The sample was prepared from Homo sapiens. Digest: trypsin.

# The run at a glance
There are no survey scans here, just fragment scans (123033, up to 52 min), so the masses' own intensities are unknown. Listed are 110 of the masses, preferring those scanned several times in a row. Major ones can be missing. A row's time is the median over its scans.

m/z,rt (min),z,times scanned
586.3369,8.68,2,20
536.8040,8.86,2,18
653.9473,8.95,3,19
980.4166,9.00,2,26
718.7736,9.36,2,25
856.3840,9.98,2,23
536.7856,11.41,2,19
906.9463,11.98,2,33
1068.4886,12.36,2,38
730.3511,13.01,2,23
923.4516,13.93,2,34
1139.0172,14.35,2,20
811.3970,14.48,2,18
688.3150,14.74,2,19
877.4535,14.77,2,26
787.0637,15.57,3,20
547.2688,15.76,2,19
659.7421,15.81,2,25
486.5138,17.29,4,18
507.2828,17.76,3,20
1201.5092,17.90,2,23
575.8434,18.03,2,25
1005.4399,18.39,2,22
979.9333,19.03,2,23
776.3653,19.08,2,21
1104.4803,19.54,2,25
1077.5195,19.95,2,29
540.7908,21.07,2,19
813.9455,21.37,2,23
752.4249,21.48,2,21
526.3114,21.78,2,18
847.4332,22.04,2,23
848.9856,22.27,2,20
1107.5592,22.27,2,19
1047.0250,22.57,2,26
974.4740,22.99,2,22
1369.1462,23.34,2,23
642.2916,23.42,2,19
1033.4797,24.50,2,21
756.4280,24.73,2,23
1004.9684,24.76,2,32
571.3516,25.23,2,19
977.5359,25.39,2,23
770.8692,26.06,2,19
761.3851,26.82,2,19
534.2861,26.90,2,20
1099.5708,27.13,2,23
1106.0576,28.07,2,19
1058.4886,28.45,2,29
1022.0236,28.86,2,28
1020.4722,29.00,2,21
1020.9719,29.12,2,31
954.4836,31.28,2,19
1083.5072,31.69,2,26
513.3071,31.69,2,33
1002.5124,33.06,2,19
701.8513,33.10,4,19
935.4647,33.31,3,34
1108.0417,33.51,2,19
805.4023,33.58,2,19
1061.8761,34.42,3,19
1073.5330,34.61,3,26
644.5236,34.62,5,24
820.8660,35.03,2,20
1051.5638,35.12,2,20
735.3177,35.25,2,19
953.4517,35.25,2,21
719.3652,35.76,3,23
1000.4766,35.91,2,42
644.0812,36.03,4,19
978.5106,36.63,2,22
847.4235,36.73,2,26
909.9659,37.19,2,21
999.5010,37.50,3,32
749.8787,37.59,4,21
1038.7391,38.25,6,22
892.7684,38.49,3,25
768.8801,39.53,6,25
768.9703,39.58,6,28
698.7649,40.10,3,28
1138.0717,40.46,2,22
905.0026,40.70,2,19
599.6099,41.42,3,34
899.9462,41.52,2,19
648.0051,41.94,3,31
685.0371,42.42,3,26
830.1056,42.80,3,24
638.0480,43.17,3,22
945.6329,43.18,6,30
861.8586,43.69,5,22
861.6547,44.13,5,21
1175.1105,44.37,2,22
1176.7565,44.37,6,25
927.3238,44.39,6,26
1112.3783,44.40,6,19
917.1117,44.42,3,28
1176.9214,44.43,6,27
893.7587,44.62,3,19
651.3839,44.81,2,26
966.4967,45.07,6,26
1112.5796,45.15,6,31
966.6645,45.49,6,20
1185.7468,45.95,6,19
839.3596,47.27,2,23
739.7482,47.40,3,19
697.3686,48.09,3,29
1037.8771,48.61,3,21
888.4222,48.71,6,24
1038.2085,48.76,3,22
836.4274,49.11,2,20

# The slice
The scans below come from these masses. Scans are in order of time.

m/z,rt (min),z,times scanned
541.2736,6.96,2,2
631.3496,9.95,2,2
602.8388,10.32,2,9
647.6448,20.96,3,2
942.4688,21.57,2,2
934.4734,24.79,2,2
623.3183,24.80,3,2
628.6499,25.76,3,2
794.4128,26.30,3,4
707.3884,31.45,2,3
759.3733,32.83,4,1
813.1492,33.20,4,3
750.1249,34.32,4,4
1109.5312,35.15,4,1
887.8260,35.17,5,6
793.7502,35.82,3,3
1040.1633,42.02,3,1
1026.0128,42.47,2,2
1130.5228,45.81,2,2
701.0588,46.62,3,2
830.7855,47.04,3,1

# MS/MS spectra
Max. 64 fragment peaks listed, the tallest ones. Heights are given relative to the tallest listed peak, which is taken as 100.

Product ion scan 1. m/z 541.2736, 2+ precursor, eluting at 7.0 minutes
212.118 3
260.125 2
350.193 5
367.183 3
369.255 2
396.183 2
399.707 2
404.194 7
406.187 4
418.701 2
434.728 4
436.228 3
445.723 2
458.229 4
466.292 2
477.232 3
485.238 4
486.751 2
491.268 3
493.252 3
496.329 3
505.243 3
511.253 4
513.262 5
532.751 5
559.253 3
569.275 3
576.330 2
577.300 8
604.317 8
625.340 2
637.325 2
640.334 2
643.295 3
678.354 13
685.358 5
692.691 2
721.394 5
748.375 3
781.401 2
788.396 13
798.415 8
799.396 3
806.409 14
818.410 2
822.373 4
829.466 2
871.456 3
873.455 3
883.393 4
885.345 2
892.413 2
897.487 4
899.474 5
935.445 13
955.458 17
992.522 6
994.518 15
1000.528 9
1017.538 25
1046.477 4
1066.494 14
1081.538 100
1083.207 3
Interpreted peaks:
- y5, 577.300
- y6, 678.354
- y7, 806.409
- b3, 404.194
- b4, 505.243
- b5, 604.317
- b6++, 367.183
- b8, 935.445
- y7-H2O, 788.396
- parent-NH3++, 532.751
- parent, 1081.538
- int(QTVE), 458.229
Top candidate: M(+15.99)KQTVEAMK
Probability: 99%

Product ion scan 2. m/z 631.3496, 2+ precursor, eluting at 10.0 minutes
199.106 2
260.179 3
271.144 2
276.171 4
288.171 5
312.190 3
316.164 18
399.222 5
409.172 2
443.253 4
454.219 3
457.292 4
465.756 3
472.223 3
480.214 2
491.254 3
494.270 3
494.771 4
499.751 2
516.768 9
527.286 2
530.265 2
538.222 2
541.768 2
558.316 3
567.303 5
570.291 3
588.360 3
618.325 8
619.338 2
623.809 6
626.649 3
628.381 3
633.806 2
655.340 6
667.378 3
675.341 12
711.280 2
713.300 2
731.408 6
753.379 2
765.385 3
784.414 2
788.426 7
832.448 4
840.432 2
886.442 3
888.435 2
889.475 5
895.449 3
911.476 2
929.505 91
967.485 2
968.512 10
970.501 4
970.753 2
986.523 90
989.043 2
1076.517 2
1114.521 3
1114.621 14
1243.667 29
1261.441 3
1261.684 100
Interpreted peaks: none
Top candidate: no peptide assigned

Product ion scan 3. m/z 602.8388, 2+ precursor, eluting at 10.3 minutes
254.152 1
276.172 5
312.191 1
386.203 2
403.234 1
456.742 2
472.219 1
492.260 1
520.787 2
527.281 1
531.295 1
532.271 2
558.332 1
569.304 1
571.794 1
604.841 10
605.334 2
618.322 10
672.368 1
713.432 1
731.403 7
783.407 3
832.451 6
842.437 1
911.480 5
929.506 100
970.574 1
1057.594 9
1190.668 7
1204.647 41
Interpreted peaks:
- y3, 403.234
- y4, 531.295
- y5, 618.322
- y6, 731.403
- y7, 832.451
- y8, 929.506
- y9, 1057.594
- b2, 276.172
- y3-NH3, 386.203
- y8-H2O, 911.480
- b8-H2O++, 456.742
- b9-H2O++, 520.787
- int(PTL), 312.191
- int(SQQQ), 472.219
- int(PTLSQ), 527.281
Top candidate: FKPTLSQQQK
Probability: 99%

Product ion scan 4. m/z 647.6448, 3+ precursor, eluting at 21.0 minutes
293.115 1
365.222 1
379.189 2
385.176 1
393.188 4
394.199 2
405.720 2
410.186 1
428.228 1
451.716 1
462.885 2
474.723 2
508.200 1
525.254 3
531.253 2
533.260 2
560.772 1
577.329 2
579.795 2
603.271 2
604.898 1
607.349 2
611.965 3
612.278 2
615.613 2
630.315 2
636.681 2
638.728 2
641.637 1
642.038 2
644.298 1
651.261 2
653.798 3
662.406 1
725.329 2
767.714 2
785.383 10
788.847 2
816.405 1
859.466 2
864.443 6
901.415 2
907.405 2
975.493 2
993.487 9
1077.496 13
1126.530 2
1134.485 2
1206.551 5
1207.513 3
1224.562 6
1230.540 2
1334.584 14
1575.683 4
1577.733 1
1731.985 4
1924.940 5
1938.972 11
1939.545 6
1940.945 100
Interpreted peaks:
- y3, 365.222
- y5, 607.349
- y7, 864.443
- y8, 993.487
- b6, 785.383
- b6++, 393.188
- b7++, 474.723
- b8, 1077.496
- b10, 1334.584
- b12++, 788.847
- y8-H2O, 975.493
- b5-H2O, 630.315
- parent-H2O+++, 641.637
Top candidate: NFRTEHYEEQIEAFK
Probability: 90%

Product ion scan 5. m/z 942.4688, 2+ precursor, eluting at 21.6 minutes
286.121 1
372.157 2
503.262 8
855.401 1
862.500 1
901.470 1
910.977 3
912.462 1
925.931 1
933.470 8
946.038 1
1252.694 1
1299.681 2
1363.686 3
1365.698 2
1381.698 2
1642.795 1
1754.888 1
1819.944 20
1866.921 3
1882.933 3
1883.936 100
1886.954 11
Interpreted peaks:
- y14, 1754.888
- b11, 1363.686
- y4-H2O, 503.262
- b3-H2O, 372.157
- parent-H2O++, 933.470
- parent, 1883.936
Top candidate: EIM(+15.99)ENYNIALRW(+15.99)TAK
Probability: 35%

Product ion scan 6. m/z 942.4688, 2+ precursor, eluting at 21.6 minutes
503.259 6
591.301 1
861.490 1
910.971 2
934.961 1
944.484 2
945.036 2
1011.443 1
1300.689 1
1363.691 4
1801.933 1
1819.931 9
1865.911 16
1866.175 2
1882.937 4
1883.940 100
Interpreted peaks:
- y7, 861.490
- b11, 1363.691
- y4-H2O, 503.259
- parent, 1883.940
Top candidate: EIM(+15.99)ENYNIALRW(+15.99)TAK
Probability: 30%

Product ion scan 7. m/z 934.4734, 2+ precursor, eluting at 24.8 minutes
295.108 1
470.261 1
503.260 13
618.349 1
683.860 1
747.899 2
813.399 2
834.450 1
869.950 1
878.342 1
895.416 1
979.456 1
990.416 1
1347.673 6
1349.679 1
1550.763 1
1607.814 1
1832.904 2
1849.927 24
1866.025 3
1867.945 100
Interpreted peaks:
- y12++, 747.899
- y13++, 813.399
- y14++, 869.950
- b11, 1347.673
- y4-H2O, 503.260
- y13-H2O, 1607.814
- b8-NH3, 990.416
- parent, 1867.945
Top candidate: EIMENYNIALRW(+15.99)TAK
Probability: 35%

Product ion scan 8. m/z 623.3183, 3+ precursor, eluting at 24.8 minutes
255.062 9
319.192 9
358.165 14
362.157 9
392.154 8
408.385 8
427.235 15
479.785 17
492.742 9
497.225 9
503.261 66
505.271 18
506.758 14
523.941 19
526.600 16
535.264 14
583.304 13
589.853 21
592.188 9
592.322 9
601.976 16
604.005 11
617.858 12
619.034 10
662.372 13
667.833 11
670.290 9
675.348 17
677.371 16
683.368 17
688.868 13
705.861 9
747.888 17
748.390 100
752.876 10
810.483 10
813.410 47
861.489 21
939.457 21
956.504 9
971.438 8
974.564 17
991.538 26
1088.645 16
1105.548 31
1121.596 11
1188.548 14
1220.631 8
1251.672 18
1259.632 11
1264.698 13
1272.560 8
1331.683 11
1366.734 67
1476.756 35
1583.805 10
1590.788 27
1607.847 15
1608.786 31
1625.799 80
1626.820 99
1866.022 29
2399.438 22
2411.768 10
Interpreted peaks:
- y3, 319.192
- y5, 677.371
- y7, 861.489
- y8, 974.564
- y10, 1251.672
- y11++, 683.368
- y12++, 747.888
- y13, 1625.799
- y13++, 813.410
- y4-H2O, 503.261
- y12-H2O, 1476.756
- y13-NH3, 1608.786
- int(NYN), 392.154
Top candidate: EIMENYNIALRW(+15.99)TAK
Probability: 70%

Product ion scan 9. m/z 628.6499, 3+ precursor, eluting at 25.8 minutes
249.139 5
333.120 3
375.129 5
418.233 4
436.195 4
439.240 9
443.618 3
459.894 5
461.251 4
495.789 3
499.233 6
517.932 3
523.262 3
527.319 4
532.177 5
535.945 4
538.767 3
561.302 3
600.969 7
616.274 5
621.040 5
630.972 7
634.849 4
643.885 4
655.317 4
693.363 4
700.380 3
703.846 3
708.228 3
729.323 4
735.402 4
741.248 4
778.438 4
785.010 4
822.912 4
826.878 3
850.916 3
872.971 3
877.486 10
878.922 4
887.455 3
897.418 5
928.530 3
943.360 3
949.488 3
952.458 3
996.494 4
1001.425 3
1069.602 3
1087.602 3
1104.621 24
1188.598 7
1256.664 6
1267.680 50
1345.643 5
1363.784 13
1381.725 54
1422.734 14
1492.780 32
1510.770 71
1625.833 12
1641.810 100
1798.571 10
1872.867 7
Interpreted peaks:
- y5, 693.363
- y7, 877.486
- y7++, 439.240
- y8++, 495.789
- y9, 1104.621
- y10, 1267.680
- y11, 1381.725
- y12, 1510.770
- y13, 1641.810
- y9-NH3, 1087.602
- y12-H2O, 1492.780
Top candidate: EIMENYNIALRW(+31.99)TAK
Probability: 85%

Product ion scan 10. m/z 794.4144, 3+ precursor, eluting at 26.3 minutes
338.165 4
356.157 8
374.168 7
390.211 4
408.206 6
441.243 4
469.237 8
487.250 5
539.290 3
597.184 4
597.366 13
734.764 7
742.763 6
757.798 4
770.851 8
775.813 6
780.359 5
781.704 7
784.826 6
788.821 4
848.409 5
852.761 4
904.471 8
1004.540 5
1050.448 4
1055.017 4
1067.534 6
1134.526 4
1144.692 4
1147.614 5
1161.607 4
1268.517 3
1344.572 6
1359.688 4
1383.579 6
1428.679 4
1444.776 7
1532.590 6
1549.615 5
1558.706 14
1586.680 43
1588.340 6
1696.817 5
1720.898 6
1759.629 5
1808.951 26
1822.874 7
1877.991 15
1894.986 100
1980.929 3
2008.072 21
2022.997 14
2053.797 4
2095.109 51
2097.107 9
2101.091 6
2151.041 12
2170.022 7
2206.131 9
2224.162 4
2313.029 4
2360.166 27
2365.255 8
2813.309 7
Interpreted peaks:
- y6, 597.366
- y12, 1444.776
- y14, 1720.898
- y15++, 904.471
- y16, 1894.986
- y17, 2008.072
- y17++, 1004.540
- y18, 2095.109
- b4, 374.168
- b5, 487.250
- y19-NH3, 2206.131
- b4-H2O, 356.157
- b5-H2O, 469.237
Top candidate: ASQSISSYLNWYQQKPGKAPK
Probability: 90%

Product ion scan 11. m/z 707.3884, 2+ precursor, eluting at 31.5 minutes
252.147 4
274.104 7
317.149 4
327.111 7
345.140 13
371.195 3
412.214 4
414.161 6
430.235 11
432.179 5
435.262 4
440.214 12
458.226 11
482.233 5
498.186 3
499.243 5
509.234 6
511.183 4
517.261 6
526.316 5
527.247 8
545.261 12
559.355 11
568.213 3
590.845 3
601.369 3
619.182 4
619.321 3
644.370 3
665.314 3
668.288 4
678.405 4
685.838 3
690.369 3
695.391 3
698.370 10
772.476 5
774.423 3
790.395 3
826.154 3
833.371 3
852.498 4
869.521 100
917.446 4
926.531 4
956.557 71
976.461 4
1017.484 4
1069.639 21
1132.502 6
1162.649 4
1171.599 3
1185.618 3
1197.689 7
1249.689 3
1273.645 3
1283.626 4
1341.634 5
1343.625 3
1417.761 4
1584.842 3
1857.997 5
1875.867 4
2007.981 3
Interpreted peaks:
- y5, 559.355
- y8, 772.476
- y9, 869.521
- y9++, 435.262
- y10, 956.557
- y11, 1069.639
- y13, 1197.689
- b3, 274.104
- b4, 345.140
- b5, 458.226
- b6, 545.261
- y9-NH3, 852.498
- y11-H2O++, 526.316
- y13-NH3++, 590.845
- b5-H2O, 440.214
- b6-H2O, 527.247
- a4, 317.149
- a6, 517.261
- parent-H2O++, 698.370
- int(EGAL), 371.195
Top candidate: SEGALSPGGVASLLR
Probability: 99%

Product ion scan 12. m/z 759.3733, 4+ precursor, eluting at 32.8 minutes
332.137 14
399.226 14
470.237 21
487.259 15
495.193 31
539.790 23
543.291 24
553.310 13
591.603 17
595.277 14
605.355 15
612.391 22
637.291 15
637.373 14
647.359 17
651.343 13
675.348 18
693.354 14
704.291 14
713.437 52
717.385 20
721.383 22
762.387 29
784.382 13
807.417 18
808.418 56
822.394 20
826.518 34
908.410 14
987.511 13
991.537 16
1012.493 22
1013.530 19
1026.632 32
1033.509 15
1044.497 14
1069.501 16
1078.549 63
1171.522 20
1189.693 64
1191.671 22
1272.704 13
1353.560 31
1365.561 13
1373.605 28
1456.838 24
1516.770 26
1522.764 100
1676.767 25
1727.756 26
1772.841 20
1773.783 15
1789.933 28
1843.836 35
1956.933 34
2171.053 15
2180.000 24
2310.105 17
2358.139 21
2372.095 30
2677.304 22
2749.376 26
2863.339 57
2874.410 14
Interpreted peaks:
- y5, 605.355
- y7, 807.417
- y9, 991.537
- y10, 1078.549
- y10++, 539.790
- y11, 1191.671
- y20, 2180.000
- y26, 2749.376
- b18, 1843.836
- b19, 1956.933
- y9-H2O++, 487.259
- b6-H2O, 553.310
Top candidate: VADALTNAVAHVDDM(+15.99)PNALSALSDLHAHK, carrying a sodium ion in place of a proton (+21.982 Da) at an undetermined site
Probability: 30%
Alternatives: VADALTNAVAHVDDMP(+15.99)NALSALSDLHAHK with a sodium ion in place of a proton (+21.982 Da) (unlocalised) [5%]
The doubt is over which residue is modified.

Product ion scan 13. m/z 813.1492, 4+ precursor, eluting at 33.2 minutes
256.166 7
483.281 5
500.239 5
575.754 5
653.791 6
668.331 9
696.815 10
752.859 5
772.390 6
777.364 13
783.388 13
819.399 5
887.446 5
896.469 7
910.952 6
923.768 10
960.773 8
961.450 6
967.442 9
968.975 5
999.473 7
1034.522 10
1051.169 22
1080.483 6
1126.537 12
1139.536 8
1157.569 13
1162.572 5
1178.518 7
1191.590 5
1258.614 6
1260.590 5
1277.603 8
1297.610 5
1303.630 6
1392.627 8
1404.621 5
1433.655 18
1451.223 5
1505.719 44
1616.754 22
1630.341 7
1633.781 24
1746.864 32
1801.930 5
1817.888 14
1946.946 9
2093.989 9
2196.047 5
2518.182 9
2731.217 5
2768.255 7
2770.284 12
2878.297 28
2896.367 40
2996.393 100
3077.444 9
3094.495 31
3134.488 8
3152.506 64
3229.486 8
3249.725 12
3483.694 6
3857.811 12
Interpreted peaks: none
Top candidate: unassigned

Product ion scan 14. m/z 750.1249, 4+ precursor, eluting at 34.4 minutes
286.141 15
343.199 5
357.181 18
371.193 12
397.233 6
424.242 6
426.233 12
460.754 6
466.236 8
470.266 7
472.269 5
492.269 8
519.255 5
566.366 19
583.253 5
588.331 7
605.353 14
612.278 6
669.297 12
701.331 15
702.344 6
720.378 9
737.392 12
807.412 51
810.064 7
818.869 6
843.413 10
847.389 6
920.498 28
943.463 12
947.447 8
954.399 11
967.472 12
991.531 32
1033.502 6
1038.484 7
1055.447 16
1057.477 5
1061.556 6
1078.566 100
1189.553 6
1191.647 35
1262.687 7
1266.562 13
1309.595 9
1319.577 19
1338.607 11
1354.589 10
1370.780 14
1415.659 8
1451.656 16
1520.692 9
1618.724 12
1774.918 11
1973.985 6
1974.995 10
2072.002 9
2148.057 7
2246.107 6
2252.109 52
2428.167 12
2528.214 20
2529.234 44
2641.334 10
Interpreted peaks:
- y4, 492.269
- y5, 605.353
- y6, 720.378
- y7, 807.412
- y8, 920.498
- y8++, 460.754
- y9, 991.531
- y10, 1078.566
- y11, 1191.647
- y12, 1262.687
- y14++, 737.392
- y18++, 967.472
- y24, 2528.214
- y24+++, 843.413
- y25, 2641.334
- b3, 286.141
- b4, 357.181
- b5, 470.266
- y5-NH3, 588.331
- y10-NH3, 1061.556
- int(ALSA), 343.199
- int(ADAL), 371.193
- y24 isotope, 2529.234
Top candidate: VADALTN(+0.98)AVAHVDDMPNALSALSDLHAHK
Probability: 85%
Alternatives: VADALTNAVAHVDDMPNALSALSDLHAHK at M+1 [5%]
The extra dalton could be deamidation or an isotope peak.

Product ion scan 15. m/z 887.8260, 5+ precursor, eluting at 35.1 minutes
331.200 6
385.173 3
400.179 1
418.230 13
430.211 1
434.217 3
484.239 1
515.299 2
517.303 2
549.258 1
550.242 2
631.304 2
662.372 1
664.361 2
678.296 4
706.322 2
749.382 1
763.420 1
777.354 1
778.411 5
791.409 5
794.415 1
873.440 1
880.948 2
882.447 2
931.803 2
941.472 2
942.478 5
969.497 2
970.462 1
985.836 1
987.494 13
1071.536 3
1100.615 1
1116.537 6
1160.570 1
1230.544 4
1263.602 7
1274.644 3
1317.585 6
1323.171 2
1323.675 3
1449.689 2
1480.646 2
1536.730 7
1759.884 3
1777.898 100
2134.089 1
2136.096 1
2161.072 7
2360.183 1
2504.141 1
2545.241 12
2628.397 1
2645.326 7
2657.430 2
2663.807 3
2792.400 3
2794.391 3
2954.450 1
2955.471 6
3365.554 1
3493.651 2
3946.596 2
Interpreted peaks:
- y3, 331.200
- y4, 418.230
- y5, 517.303
- y6, 664.361
- y7, 778.411
- y8, 941.472
- y10, 1230.544
- y11, 1317.585
- y12, 1480.646
- b20, 2360.183
- b23, 2645.326
- b23++, 1323.171
- b23+++, 882.447
- b24, 2792.400
- b25, 2955.471
- b25+++, 985.836
- b28, 3365.554
- b7-NH3, 794.415
- int(PTGE), 385.173
- int(PTGEV), 484.239
- b23++ isotope, 1323.675
Top candidate: INHGILYDEEKYKPFSQVPTGEVFYYSC(+57.02)EYNFVSPSK
Probability: 90%

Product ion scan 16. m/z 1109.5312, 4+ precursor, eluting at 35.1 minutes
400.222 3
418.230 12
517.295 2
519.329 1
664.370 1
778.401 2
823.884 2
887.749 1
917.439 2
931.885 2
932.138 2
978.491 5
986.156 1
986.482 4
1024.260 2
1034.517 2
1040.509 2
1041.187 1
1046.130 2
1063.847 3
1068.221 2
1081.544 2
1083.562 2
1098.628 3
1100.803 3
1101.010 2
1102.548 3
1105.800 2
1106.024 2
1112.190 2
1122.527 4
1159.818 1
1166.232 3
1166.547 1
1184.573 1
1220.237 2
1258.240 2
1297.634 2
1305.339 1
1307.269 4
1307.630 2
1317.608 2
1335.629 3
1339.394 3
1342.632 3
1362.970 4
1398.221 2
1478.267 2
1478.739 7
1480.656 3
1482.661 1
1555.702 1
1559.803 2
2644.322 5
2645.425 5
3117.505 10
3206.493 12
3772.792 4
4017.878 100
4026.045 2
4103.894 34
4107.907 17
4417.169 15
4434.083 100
Same neutral mass as scan 15, in a different charge state and at about the same time. Recurring here: scan 15's y4, y5, y6, y7 and y12.
Interpreted peaks:
- y4, 418.230
- y5, 517.295
- y6, 664.370
- y7, 778.401
- y12, 1480.656
- b10, 1184.573
- b18++, 1081.544
- b28+++, 1122.527
- b33, 4017.878
- y4-H2O, 400.222
- b10-H2O, 1166.547
Top candidate: INHGILYDEEKYKPFSQVPTGEVFYYSC(+57.02)EYNFVSPSK
Probability: 60%

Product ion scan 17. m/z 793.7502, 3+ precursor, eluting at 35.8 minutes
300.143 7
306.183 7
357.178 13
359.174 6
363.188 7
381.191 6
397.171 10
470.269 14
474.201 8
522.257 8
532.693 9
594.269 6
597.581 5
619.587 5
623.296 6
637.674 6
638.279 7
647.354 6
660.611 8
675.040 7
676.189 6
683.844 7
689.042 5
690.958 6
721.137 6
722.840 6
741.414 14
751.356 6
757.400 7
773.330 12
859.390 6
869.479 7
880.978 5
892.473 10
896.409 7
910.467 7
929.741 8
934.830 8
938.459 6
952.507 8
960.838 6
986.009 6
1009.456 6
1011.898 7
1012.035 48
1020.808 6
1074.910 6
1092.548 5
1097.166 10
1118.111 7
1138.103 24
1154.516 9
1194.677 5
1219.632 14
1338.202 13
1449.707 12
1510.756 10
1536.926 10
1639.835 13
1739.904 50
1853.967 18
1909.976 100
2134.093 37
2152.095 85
Interpreted peaks:
- y5, 623.296
- y10, 1219.632
- y13, 1510.756
- y15, 1739.904
- y17, 1909.976
- y18++, 1012.035
- y19, 2152.095
- b3, 357.178
- b4, 470.269
- b7, 741.414
- b8, 869.479
- b19, 2134.093
- b17-H2O, 1853.967
- int(HKD), 381.191
Top candidate: NLELGLTQGSFAFIHKDFDVK
Probability: 90%

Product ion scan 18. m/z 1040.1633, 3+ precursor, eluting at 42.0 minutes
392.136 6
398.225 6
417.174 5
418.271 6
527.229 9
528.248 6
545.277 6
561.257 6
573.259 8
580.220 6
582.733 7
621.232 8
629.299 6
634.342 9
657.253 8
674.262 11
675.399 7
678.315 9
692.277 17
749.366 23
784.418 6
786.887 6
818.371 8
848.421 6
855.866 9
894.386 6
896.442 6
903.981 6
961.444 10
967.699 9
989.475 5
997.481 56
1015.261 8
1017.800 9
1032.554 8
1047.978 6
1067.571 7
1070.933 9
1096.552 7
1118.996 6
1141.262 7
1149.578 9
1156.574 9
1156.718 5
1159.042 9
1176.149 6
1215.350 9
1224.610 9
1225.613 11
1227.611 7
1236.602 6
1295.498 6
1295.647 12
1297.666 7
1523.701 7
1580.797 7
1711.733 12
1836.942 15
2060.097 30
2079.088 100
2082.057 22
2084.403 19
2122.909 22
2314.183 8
Interpreted peaks:
- y4, 418.271
- y6, 634.342
- y7, 749.366
- y8, 896.442
- y9, 997.481
- y10, 1096.552
- y11, 1224.610
- y12, 1295.647
- b3, 392.136
- b5, 621.232
- b6, 692.277
- b6-H2O, 674.262
- b11-H2O, 1295.498
- y11 isotope, 1225.613
Top candidate: EMMQTAMQNTM(+15.99)LINGIAQVTFDSETAVK
Probability: 70%
Alternatives: EMMQTAM(+15.99)QNTMLINGIAQVTFDSETAVK [20%]
The doubt is over which residue is modified.

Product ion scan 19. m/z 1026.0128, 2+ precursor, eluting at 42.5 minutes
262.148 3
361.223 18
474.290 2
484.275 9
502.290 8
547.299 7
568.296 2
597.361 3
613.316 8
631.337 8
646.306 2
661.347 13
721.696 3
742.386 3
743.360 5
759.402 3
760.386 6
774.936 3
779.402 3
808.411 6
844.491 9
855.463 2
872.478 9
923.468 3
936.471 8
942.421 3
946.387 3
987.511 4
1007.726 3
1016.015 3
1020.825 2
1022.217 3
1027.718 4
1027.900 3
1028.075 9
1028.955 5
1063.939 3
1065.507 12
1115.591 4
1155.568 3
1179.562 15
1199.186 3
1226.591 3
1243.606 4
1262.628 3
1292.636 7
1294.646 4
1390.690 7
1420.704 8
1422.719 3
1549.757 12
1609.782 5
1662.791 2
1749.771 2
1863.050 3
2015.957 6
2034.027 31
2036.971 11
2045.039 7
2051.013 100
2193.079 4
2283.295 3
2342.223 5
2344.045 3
Interpreted peaks:
- y2, 262.148
- y3, 361.223
- y4, 547.299
- y5, 661.347
- y6, 808.411
- y7, 936.471
- y8, 1065.507
- y9, 1179.562
- y10, 1292.636
- y11, 1420.704
- y12, 1549.757
- y13, 1662.791
- b5, 502.290
- b6, 631.337
- b7, 759.402
- b8, 872.478
- b11, 1243.606
- b12, 1390.690
- y15-NH3++, 923.468
- b5-H2O, 484.275
- b6-H2O, 613.316
- b11-NH3, 1226.591
Top candidate: TSSLLEQLNEQFNWVSR
Probability: 99%

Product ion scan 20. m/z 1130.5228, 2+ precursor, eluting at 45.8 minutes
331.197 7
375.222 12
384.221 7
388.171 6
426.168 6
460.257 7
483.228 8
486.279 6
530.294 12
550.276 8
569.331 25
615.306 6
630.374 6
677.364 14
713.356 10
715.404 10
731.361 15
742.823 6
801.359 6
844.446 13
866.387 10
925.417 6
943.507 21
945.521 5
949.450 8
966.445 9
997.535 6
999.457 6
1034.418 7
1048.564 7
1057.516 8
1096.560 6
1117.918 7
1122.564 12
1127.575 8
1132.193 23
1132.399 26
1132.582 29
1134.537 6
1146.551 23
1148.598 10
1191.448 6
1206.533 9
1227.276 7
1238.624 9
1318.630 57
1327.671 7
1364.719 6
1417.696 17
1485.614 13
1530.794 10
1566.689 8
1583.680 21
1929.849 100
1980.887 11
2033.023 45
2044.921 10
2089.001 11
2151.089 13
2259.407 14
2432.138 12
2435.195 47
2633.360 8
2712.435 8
Interpreted peaks:
- y3, 331.197
- y5, 530.294
- y6, 677.364
- b10, 1034.418
- b15, 1583.680
- b18, 1929.849
- y4-H2O, 384.221
Top candidate: YYGGGYGSTQATFMVFQALAQ
Probability: 60%

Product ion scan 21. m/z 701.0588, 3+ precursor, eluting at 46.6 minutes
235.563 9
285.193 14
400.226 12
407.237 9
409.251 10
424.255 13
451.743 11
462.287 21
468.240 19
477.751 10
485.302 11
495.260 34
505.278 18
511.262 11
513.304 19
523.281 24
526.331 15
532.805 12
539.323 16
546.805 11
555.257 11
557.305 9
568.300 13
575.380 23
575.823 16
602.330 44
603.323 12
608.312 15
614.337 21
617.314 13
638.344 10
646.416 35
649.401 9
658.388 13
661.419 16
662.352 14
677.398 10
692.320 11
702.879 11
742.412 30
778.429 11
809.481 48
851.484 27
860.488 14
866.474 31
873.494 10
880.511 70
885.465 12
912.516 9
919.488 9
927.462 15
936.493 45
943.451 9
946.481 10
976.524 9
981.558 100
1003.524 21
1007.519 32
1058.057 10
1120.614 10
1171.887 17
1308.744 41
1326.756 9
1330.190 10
Interpreted peaks:
- y4, 462.287
- y5, 575.380
- y6, 646.416
- y7, 809.481
- y8, 880.511
- y9, 981.558
- y17++, 851.484
- b5, 400.226
- b6, 513.304
- b11, 936.493
- b12, 1007.519
- b13, 1120.614
- y10-NH3++, 539.323
- b12-H2O++, 495.260
- b14-H2O++, 602.330
Top candidate: ASAGLLGAH(+15.99)AAAITAYALTLTK
Probability: 30%

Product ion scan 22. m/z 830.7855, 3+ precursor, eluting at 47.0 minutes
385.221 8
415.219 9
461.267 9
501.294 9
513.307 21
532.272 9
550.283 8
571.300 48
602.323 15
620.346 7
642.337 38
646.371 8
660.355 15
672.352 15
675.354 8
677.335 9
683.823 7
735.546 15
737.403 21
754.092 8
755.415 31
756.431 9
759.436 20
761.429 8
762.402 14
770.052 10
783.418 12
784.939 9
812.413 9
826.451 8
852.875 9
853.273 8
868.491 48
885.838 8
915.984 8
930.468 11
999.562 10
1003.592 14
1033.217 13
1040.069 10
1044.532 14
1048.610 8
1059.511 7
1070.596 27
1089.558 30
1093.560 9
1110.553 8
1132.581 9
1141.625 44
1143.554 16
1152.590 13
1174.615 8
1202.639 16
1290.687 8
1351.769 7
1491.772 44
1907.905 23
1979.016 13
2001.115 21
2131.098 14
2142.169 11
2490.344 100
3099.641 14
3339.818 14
Interpreted peaks:
- y3, 385.221
- y4, 571.300
- y5, 642.337
- y6, 755.415
- y7, 868.491
- y8, 999.562
- y9, 1070.596
- y10, 1141.625
- y17++, 915.984
- b5, 513.307
- b7, 759.436
- b11, 1089.558
- b12, 1202.639
- b13++, 675.354
- b15, 1491.772
- y6-H2O, 737.403
- y20-NH3, 2131.098
Top candidate: KVDAVFVGTGDLFAAMLLAWTHK
Probability: 90%

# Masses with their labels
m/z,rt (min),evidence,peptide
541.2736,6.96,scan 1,M(+15.99)KQTVEAMK
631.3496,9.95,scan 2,unknown
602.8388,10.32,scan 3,FKPTLSQQQK
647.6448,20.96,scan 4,NFRTEHYEEQIEAFK
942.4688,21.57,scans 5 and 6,EIM(+15.99)ENYNIALRW(+15.99)TAK (only a guess)
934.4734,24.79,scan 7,EIMENYNIALRW(+15.99)TAK (only a guess)
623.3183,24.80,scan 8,EIMENYNIALRW(+15.99)TAK (uncertain)
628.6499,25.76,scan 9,EIMENYNIALRW(+31.99)TAK
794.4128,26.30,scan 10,ASQSISSYLNWYQQKPGKAPK
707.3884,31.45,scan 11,SEGALSPGGVASLLR
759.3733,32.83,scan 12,"VADALTNAVAHVDDM(+15.99)PNALSALSDLHAHK plus a sodium ion in place of a proton (+21.982 Da), site not determined (only a guess)"
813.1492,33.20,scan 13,unknown
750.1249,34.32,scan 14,VADALTN(+0.98)AVAHVDDMPNALSALSDLHAHK
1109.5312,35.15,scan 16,INHGILYDEEKYKPFSQVPTGEVFYYSC(+57.02)EYNFVSPSK (uncertain)
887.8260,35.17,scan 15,INHGILYDEEKYKPFSQVPTGEVFYYSC(+57.02)EYNFVSPSK
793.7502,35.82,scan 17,NLELGLTQGSFAFIHKDFDVK
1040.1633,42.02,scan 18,EMMQTAMQNTM(+15.99)LINGIAQVTFDSETAVK (site uncertain)
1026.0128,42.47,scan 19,TSSLLEQLNEQFNWVSR
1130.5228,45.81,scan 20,YYGGGYGSTQATFMVFQALAQ (uncertain)
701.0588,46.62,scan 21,ASAGLLGAH(+15.99)AAAITAYALTLTK (only a guess)
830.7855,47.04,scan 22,KVDAVFVGTGDLFAAMLLAWTHK